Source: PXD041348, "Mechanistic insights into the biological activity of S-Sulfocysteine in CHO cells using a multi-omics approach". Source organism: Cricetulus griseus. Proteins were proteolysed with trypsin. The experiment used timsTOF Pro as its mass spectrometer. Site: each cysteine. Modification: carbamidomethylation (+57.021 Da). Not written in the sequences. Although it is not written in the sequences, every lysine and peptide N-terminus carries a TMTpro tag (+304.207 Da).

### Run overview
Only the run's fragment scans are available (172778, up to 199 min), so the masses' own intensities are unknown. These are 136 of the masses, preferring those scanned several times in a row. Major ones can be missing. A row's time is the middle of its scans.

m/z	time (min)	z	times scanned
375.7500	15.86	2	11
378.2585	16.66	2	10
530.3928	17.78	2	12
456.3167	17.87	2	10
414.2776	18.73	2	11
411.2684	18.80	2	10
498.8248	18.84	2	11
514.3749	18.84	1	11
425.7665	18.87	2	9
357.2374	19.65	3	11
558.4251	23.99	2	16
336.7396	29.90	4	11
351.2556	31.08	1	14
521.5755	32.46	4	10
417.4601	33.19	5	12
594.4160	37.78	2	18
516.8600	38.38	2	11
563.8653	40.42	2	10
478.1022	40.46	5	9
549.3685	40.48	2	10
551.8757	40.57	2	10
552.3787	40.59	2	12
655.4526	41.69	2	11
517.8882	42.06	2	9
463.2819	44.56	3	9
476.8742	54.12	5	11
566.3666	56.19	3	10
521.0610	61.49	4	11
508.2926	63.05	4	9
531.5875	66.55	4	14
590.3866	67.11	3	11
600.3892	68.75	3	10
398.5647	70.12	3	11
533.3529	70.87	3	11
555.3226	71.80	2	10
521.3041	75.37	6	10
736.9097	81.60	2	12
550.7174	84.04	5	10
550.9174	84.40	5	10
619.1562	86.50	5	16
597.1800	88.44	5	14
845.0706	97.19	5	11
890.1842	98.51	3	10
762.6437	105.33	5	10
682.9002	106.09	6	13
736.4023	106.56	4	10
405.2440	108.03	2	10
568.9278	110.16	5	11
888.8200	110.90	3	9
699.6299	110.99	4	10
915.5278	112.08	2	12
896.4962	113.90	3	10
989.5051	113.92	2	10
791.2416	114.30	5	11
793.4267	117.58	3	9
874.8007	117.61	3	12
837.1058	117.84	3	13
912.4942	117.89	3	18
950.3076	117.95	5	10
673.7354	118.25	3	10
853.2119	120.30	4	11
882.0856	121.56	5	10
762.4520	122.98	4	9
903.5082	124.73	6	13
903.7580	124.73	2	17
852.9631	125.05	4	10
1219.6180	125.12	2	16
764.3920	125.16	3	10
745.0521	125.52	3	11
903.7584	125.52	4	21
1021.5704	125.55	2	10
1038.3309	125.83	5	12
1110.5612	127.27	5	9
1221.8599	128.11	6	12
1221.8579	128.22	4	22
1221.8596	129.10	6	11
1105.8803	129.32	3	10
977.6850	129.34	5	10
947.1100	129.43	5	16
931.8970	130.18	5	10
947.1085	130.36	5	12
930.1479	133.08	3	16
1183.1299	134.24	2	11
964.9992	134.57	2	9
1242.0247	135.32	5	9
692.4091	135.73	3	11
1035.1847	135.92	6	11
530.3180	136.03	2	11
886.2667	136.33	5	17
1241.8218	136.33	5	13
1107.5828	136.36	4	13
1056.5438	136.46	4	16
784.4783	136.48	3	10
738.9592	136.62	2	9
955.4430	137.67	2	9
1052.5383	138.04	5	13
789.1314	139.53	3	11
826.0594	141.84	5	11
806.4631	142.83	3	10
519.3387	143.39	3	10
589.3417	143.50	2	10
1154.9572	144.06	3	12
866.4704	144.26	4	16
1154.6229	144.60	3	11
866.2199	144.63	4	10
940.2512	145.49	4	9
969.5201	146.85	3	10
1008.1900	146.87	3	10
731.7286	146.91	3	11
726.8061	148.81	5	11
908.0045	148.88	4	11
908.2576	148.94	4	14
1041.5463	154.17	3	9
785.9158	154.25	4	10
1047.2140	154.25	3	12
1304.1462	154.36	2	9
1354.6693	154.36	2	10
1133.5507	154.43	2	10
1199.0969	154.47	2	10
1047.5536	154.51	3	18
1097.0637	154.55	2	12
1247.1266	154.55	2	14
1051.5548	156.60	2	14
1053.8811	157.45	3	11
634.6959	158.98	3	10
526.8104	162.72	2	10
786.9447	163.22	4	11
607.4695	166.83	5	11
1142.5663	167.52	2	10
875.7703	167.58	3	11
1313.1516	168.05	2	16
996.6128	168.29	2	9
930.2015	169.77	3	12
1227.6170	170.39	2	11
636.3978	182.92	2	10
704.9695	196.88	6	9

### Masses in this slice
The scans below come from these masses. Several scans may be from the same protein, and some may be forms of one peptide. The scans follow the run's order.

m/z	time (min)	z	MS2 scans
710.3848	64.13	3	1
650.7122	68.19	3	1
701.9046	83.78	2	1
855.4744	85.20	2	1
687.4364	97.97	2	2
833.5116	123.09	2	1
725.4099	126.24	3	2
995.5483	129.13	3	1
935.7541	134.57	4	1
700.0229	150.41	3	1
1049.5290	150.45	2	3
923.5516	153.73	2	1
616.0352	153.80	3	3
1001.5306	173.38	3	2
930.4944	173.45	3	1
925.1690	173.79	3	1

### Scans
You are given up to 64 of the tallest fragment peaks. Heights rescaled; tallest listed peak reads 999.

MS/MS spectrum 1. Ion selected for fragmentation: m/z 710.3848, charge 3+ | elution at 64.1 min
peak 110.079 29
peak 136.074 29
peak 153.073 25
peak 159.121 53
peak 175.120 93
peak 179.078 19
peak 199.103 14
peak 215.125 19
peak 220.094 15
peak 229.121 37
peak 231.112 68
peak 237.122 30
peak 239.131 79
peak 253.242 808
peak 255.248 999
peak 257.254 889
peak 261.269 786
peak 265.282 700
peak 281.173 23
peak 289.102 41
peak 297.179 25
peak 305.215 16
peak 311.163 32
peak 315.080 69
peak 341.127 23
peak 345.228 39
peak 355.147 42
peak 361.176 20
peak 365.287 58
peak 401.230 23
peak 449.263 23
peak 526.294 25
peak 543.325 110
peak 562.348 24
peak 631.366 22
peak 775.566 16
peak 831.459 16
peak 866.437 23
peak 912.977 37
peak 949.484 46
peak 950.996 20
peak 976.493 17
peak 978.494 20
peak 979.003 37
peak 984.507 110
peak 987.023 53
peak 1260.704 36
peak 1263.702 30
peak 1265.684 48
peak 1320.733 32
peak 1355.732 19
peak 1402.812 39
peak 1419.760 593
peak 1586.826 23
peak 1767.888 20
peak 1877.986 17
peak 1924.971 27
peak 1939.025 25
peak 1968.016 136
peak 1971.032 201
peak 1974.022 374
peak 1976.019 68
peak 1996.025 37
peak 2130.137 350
Peptide matches: {"GSLCSGCQKPITGR": 0.90}
Ions assigned: y1 = 175.120 | y5 = 543.325 | y8 = 1263.702 | y9 = 1320.733 | y13 = 1767.888 | b2 = 449.263 | b3 = 562.348 | b6 = 866.437 | b9 = 1586.826 | y4-NH3²⁺ = 215.125 | y5-NH3 = 526.294 | cleaved tag = 305.215

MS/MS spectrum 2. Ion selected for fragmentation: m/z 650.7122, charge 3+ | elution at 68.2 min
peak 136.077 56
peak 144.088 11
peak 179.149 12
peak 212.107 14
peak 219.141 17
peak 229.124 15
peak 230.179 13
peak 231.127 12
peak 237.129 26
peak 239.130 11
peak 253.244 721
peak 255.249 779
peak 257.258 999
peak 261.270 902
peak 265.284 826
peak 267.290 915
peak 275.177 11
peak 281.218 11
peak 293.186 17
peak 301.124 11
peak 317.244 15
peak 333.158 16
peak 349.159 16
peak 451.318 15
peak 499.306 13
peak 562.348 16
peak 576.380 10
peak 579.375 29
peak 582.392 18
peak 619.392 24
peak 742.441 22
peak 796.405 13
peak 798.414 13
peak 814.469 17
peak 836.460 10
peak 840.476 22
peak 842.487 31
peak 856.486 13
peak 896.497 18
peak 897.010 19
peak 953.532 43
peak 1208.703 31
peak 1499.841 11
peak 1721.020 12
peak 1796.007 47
Peptide matches: {"KMEPNYQK": 0.90}
Ions assigned: y1 = 451.318 | y2 = 579.375 | y3 = 742.441 | y4 = 856.486 | y5 = 953.532 | b3²⁺ = 499.306 | b5 = 1208.703 | b7 = 1499.841 | y2-NH3 = 562.348 | immonium Y = 136.077

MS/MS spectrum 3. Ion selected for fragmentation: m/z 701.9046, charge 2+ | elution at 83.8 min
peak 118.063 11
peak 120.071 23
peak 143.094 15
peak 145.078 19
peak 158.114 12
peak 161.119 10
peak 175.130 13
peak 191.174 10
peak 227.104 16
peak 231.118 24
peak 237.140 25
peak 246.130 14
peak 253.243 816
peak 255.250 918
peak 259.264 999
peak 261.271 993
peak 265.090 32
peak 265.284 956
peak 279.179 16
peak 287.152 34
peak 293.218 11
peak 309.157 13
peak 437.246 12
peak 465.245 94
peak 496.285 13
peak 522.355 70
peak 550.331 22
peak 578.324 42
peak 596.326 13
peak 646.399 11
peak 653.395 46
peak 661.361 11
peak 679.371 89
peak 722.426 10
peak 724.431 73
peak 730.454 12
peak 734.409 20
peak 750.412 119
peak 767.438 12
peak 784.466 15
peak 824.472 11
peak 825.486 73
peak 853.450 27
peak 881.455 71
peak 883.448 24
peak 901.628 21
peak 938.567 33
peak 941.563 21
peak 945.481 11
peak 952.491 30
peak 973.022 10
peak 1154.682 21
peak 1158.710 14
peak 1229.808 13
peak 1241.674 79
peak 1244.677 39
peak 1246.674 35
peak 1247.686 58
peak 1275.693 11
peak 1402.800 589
Peptide matches: {"CITAMAK": 0.90}
Ions assigned: y2 = 522.355 | y3 = 653.395 | y4 = 724.431 | y5 = 825.486 | y6 = 938.567 | b1 = 465.245 | b2 = 578.324 | b3 = 679.371 | b4 = 750.412 | b5 = 881.455 | b6 = 952.491 | b3-H2O = 661.361 | a1 = 437.246 | a2 = 550.331 | parent = 1402.800

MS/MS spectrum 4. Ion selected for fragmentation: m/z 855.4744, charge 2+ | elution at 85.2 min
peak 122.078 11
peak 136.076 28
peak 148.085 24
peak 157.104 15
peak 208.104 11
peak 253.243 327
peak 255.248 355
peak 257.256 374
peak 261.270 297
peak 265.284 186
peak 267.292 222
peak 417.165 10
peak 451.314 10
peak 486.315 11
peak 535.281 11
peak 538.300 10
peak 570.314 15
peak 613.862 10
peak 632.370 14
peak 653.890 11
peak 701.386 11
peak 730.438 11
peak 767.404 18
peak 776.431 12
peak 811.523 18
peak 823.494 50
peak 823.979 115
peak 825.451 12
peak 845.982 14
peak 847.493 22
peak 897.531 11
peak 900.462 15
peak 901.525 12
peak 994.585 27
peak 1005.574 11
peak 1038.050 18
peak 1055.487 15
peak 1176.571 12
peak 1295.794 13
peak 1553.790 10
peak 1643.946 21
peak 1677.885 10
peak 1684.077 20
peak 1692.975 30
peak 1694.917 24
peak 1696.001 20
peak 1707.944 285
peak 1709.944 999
Peptide matches: {"TM(+15.99)YPSPVYK": 0.90}
Ions assigned: y1 = 451.314 | y5 = 897.531 | y6 = 994.585 | b5 = 900.462 | y7-H2O²⁺ = 570.314 | b2-H2O = 535.281 | parent = 1709.944 | immonium Y = 136.076

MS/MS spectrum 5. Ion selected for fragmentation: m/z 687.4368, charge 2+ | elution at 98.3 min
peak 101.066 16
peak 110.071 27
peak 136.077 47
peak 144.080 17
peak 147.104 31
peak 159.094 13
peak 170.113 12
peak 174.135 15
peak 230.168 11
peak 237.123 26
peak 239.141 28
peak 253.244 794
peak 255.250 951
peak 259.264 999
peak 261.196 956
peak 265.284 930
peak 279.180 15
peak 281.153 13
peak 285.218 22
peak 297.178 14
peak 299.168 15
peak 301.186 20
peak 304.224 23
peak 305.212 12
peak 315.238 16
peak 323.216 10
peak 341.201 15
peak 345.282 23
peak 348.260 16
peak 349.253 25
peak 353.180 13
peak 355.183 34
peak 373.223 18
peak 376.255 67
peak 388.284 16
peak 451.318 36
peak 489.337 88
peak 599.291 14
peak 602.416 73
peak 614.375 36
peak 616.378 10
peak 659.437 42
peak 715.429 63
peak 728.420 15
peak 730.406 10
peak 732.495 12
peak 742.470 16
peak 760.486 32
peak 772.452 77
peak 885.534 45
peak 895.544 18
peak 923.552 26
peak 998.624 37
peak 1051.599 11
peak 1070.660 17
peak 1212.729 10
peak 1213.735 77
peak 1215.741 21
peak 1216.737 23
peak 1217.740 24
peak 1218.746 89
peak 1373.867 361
Peptide matches: {"ALLGTYK": 0.90}
Ions assigned: y1 = 451.318 | y2 = 614.375 | y3 = 715.429 | y4 = 772.452 | y5 = 885.534 | y6 = 998.624 | b1 = 376.255 | b2 = 489.337 | b3 = 602.416 | b4 = 659.437 | b5 = 760.486 | b6 = 923.552 | b5-H2O = 742.470 | a1 = 348.260 | a5 = 732.495 | parent = 1373.867 | immonium Y = 136.077 | cleaved tag = 305.212

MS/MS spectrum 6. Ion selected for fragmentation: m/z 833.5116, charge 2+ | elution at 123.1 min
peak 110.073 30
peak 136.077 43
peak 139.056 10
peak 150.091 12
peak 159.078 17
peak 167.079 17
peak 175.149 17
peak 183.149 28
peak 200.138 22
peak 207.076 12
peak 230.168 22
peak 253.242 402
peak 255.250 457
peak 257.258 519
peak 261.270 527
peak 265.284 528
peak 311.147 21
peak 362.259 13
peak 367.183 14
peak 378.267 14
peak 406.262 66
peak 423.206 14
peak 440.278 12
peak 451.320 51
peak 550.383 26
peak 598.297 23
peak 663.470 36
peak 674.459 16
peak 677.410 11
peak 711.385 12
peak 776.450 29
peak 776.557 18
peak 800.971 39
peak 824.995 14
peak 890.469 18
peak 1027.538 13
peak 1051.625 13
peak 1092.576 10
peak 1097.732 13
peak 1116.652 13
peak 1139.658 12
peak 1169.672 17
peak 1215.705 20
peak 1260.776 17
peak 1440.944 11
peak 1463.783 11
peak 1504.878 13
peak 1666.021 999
Peptide matches: {"TPLCNILVK": 0.90}
Ions assigned: y1 = 451.320 | y2 = 550.383 | y3 = 663.470 | y4 = 776.557 | y8 = 1260.776 | b1 = 406.262 | b5 = 890.469 | b7 = 1116.652 | b8 = 1215.705 | a1 = 378.267 | parent-NH3²⁺ = 824.995 | parent = 1666.021

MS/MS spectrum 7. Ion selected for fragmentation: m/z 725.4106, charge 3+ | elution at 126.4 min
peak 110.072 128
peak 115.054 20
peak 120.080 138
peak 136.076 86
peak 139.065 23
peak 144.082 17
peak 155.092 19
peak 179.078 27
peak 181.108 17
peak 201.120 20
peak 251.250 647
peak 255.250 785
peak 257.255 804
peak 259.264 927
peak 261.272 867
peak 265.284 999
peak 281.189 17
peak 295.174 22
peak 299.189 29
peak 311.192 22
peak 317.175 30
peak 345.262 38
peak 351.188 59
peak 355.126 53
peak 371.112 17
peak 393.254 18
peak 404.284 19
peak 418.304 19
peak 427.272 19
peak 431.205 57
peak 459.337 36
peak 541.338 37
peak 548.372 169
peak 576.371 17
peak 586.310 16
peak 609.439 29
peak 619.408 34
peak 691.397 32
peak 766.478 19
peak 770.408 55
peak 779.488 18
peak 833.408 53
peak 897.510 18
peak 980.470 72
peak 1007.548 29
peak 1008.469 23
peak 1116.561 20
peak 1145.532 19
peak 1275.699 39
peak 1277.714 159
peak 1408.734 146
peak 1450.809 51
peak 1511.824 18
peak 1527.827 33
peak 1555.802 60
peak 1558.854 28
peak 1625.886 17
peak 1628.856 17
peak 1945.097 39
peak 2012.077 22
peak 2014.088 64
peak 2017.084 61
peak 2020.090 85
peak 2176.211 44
Peptide matches: {"KDYFDMFAPK": 0.90}
Ions assigned: y2 = 548.372 | y3 = 619.408 | y4 = 766.478 | y5 = 897.510 | b5 = 1277.714 | b6 = 1408.734 | b7 = 1555.802 | immonium F = 120.080 | immonium Y = 136.076

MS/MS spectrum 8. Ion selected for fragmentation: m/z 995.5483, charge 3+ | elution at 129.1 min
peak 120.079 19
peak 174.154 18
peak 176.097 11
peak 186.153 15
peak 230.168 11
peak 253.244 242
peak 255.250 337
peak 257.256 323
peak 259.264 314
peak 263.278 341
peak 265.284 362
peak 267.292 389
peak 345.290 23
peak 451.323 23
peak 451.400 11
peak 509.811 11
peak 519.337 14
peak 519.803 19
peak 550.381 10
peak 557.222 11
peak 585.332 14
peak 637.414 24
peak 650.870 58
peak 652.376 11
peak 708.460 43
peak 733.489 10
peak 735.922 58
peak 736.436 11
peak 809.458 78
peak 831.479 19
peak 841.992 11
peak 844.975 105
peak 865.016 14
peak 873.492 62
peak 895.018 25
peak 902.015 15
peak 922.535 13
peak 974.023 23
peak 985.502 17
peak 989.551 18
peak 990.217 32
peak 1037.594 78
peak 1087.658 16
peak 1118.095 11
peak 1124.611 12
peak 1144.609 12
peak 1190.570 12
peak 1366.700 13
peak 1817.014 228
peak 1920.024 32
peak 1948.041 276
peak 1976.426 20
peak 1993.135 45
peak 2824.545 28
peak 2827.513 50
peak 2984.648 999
Peptide matches: {"YSTKPDAVFAGAMPTMASVK": 0.99}
Ions assigned: y1 = 451.323 | y2 = 550.381 | y3 = 637.414 | y4 = 708.460 | y7 = 1037.594 | b6²⁺ = 650.870 | b8²⁺ = 735.922 | b9²⁺ = 809.458 | b10²⁺ = 844.975 | b11²⁺ = 873.492 | b12 = 1817.014 | b13 = 1948.041 | y6-H2O = 922.535 | parent-H2O³⁺ = 989.551 | immonium F = 120.079

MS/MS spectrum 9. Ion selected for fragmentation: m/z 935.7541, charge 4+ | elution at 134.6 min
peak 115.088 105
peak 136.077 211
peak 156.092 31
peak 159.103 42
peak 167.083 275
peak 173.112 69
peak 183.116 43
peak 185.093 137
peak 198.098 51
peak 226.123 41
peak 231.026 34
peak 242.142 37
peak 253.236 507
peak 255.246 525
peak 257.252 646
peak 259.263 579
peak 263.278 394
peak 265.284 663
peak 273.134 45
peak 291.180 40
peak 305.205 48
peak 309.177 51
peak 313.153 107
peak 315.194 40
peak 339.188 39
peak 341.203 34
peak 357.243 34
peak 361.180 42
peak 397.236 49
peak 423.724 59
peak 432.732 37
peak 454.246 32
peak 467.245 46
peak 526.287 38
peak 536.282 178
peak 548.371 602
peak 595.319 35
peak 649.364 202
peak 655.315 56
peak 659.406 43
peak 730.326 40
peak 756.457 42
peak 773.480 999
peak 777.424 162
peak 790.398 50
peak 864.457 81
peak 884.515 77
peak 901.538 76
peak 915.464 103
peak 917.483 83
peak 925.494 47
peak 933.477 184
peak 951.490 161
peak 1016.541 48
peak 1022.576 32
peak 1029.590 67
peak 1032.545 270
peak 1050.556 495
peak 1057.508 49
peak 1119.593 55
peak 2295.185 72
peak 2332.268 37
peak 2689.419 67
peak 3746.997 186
Peptide matches: {"ACLQSSVPSVLGPSSTVNSITASYQQPQPK": 0.90}
Ions assigned: y2 = 548.371 | y4 = 773.480 | y5 = 901.538 | y6 = 1029.590 | b2 = 536.282 | b3 = 649.364 | b4 = 777.424 | b5 = 864.457 | b6 = 951.490 | b7 = 1050.556 | y3-NH3 = 659.406 | y4-NH3 = 756.457 | y5-NH3 = 884.515 | b6-H2O = 933.477 | b7-H2O = 1032.545 | immonium Y = 136.077

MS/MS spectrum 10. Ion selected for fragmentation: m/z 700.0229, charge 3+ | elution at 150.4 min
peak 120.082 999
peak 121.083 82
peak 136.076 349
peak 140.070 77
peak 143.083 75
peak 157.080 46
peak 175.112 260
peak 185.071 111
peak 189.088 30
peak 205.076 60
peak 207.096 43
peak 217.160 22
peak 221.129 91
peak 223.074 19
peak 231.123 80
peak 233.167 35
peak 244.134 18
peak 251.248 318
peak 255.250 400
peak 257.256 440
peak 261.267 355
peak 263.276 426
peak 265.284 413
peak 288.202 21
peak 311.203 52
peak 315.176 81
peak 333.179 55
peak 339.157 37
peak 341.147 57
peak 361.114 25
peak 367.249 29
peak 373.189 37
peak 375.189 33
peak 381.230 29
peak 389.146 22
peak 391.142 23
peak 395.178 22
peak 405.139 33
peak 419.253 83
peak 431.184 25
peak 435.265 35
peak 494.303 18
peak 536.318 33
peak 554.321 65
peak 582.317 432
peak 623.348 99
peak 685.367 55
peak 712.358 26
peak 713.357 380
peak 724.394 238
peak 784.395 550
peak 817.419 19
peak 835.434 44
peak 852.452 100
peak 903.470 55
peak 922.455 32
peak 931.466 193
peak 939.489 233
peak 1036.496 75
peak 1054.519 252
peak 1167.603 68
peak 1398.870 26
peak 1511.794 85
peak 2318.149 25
Peptide matches: {"NYMAFLDSQTSTFIR": 0.99}
Ions assigned: y2 = 288.202 | y3 = 435.265 | y4 = 536.318 | y5 = 623.348 | y6 = 724.394 | y7 = 852.452 | y8 = 939.489 | y9 = 1054.519 | y10 = 1167.603 | b1 = 419.253 | b2 = 582.317 | b3 = 713.357 | b4 = 784.395 | b5 = 931.466 | y7-NH3 = 835.434 | y8-NH3 = 922.455 | y9-H2O = 1036.496 | a2 = 554.321 | a3 = 685.367 | a5 = 903.470 | int(TS) = 189.088 | immonium F = 120.082 | immonium Y = 136.076

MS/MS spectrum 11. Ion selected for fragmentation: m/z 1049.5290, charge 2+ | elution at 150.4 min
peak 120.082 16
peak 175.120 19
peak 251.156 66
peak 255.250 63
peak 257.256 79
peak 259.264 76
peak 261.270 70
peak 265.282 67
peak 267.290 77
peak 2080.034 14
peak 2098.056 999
Peptide matches: {"NYMAFLDSQTSTFIR": 0.60, "another sequence or form": 0.40}
Ions assigned: y1 = 175.120 | parent = 2098.056 | immonium F = 120.082

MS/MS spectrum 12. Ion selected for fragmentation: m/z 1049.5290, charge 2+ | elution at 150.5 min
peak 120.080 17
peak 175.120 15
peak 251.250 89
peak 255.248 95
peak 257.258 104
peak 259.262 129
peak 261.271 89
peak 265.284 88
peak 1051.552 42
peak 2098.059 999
Peptide matches: {"NYMAFLDSQTSTFIR": 0.60, "another sequence or form": 0.40}
Ions assigned: y1 = 175.120 | parent = 2098.059 | immonium F = 120.080

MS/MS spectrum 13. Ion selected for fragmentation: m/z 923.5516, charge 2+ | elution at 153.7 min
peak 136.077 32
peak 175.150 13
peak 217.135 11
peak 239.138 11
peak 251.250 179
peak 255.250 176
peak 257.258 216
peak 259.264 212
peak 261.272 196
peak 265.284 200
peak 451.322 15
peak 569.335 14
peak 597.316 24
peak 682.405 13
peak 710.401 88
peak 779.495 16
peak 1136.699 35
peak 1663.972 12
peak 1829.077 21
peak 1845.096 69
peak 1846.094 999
Peptide matches: {"EYLPFLNTLK": 0.90}
Ions assigned: y1 = 451.322 | y4 = 779.495 | y7 = 1136.699 | b2 = 597.316 | b3 = 710.401 | a2 = 569.335 | a3 = 682.405 | parent = 1846.094 | immonium Y = 136.077

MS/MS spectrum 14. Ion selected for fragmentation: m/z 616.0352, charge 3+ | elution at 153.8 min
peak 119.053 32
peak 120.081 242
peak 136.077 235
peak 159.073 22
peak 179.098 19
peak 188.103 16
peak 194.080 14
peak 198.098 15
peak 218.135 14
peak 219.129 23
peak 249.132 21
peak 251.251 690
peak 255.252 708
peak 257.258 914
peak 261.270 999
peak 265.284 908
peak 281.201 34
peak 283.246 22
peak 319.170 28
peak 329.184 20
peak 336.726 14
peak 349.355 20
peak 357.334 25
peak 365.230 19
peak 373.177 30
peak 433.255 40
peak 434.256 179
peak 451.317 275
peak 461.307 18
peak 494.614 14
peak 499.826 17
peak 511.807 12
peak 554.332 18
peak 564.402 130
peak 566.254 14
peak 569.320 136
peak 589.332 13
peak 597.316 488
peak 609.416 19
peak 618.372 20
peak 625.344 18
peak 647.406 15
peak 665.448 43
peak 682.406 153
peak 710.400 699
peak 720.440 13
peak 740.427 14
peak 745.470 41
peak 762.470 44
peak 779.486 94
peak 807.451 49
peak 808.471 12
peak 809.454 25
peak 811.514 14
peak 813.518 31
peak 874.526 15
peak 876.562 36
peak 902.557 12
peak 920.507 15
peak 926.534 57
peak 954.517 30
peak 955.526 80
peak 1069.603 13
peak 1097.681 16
Same neutral mass as scan 13, in a different charge state and at about the same time. The peaks in common include scan 13's b2, b3, y1 and y4.
Peptide matches: {"EYLPFLNTLK": 0.99}
Ions assigned: y1 = 451.317 | y2 = 564.402 | y3 = 665.448 | y4 = 779.486 | b1 = 434.256 | b2 = 597.316 | b3 = 710.400 | b4 = 807.451 | b5 = 954.517 | y4-NH3 = 762.470 | y6-NH3²⁺ = 511.807 | a2 = 569.320 | a3 = 682.406 | immonium F = 120.081 | immonium Y = 136.077

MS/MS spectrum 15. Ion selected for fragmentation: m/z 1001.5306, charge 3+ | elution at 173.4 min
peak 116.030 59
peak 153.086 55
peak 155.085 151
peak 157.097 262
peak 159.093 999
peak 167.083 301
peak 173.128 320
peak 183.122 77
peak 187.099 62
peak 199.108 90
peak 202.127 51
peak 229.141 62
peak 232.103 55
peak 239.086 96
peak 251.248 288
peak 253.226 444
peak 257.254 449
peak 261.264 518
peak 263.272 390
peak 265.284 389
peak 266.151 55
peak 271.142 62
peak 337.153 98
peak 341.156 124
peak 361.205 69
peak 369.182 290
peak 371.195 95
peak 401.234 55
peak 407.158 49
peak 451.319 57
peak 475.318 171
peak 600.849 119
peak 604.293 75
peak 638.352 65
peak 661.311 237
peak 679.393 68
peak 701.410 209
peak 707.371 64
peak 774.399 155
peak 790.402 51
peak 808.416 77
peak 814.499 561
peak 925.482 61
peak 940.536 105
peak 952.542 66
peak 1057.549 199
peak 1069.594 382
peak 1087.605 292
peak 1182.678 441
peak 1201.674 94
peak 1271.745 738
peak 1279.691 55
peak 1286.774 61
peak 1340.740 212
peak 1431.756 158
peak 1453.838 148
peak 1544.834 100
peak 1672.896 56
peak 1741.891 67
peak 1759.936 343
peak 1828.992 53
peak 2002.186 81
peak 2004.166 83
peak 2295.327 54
Peptide matches: {"AVPEIWSLACLQSSVPSVLGPSSTVN": 0.99}
Ions assigned: y6 = 604.293 | y7 = 661.311 | y8 = 774.399 | y11 = 1057.549 | b2 = 475.318 | b4 = 701.410 | b5 = 814.499 | b7 = 1087.605 | b9 = 1271.745 | b10 = 1431.756 | b11 = 1544.834 | b12 = 1672.896 | b13 = 1759.936 | b7-H2O = 1069.594 | b8-H2O = 1182.678 | immonium W = 159.093

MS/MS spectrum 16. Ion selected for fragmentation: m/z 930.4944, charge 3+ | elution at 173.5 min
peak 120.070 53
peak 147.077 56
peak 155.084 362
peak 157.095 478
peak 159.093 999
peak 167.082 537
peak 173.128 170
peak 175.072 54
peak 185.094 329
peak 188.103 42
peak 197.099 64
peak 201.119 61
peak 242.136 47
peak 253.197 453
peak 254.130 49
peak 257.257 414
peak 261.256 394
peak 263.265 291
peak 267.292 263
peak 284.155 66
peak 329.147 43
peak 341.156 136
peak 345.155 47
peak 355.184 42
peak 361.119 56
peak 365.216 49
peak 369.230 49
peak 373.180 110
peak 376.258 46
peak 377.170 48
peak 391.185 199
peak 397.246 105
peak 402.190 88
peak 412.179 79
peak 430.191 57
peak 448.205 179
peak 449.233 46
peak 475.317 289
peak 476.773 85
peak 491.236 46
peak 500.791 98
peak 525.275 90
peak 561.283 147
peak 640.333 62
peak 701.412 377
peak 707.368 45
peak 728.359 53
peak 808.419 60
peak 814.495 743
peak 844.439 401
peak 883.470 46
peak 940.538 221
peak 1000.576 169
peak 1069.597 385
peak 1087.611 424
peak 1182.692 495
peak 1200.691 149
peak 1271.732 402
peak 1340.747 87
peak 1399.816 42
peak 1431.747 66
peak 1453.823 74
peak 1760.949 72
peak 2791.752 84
Relative to scan 15, this peptide measures about 213.11 Da lighter. The peaks in common include scan 15's b2, b4, b5, b7, b9 and b10. Moved by the same mass: scan 15's y6 to 391.185 (y4 here), y7 to 448.205 (y5 here), y8 to 561.283 (y6 here), y11 to 844.439 (y9 here).
Peptide matches: {"AVPEIWSLACLQSSVPSVLGPSST": 0.99}
Ions assigned: y4 = 391.185 | y5 = 448.205 | y6 = 561.283 | y9 = 844.439 | b1 = 376.258 | b2 = 475.317 | b4 = 701.412 | b5 = 814.495 | b6 = 1000.576 | b7 = 1087.611 | b8 = 1200.691 | b9 = 1271.732 | b10 = 1431.747 | y5-H2O = 430.191 | b7-H2O = 1069.597 | b8-H2O = 1182.692 | int(SS-CO) = 147.077 | int(SS) = 175.072 | int(GPSS) = 329.147 | int(PSVL) = 397.246 | immonium W = 159.093

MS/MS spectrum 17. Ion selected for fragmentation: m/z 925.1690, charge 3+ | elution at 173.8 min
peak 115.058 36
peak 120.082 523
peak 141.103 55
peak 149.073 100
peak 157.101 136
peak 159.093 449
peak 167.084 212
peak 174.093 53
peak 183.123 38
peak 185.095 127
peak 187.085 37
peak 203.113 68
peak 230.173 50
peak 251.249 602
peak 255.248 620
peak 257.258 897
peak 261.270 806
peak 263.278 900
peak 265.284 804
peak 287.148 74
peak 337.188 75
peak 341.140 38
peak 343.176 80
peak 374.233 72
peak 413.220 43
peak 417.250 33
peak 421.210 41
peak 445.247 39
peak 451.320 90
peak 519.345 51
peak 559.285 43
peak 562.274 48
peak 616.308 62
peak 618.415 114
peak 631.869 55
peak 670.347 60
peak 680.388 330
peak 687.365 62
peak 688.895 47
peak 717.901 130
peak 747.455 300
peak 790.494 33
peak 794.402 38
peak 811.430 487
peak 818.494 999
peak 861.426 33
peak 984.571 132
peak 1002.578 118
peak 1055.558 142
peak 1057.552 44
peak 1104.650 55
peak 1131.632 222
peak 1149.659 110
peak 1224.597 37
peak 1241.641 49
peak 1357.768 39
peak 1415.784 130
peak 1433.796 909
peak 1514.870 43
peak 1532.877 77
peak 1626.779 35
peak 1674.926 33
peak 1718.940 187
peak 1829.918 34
Peptide matches: {"TIVEAPSFLNGVWMIMNDK": 0.99}
Ions assigned: y1 = 451.320 | y3 = 680.388 | y4 = 811.430 | y6 = 1055.558 | y7 = 1241.641 | b2 = 519.345 | b3 = 618.415 | b4 = 747.455 | b5 = 818.494 | b7 = 1002.578 | b8 = 1149.659 | b11 = 1433.796 | b12 = 1532.877 | b13 = 1718.940 | y4-NH3 = 794.402 | y7-NH3 = 1224.597 | b7-H2O = 984.571 | b8-H2O = 1131.632 | b11-H2O = 1415.784 | b12-H2O = 1514.870 | a5 = 790.494 | int(GVW) = 343.176 | int(PSFL) = 445.247 | int(PSFLN) = 559.285 | int(PSFLNG) = 616.308 | immonium F = 120.082 | immonium W = 159.093

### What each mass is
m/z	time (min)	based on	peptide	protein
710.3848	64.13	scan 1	GSLCSGCQKPITGR	Pxn
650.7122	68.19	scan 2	KMEPNYQK	Elp1
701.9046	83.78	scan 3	CITAMAK	Pxn
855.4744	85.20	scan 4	TM(+15.99)YPSPVYK	Elp1
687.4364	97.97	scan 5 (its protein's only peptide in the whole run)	ALLGTYK	Litaf (rests on one peptide)
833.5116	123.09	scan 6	TPLCNILVK	Dpy19l1
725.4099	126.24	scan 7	KDYFDMFAPK	Pxn
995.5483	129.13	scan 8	YSTKPDAVFAGAMPTMASVK	Dpy19l1
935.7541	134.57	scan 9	ACLQSSVPSVLGPSSTVNSITASYQQPQPK	Elp1
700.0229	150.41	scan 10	NYMAFLDSQTSTFIR	Elp1
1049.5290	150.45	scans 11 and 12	NYMAFLDSQTSTFIR (uncertain)	Elp1, if the peptide is right
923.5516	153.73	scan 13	EYLPFLNTLK	Elp1
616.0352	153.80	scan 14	EYLPFLNTLK	Elp1
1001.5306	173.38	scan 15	AVPEIWSLACLQSSVPSVLGPSSTVN	Elp1
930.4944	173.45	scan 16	AVPEIWSLACLQSSVPSVLGPSST	Elp1
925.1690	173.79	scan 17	TIVEAPSFLNGVWMIMNDK	Dpy19l1

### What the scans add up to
- Scans 1, 3 and 7: 3 peptides of Paxillin (Pxn, A0A9J7FWV4). These scans cover residues 473-482 and 539-559 of its 598 residues.
- Scans 2, 4, 9, 10, 13, 14, 15 and 16: 7 peptides of Elongator complex protein 1 (Elp1, G3H9F5). These scans cover residues 795-803, 916-933, 1119-1133 and 1264-1301 of its 1331 residues. Scans 11 and 12 may belong here too.
- Scans 6, 8 and 17: 3 peptides of Dpy-19 like C-mannosyltransferase 1 (Dpy19l1, A0A8C2LKB4). These scans cover residues 144-162, 615-634 and 715-723 of its 746 residues.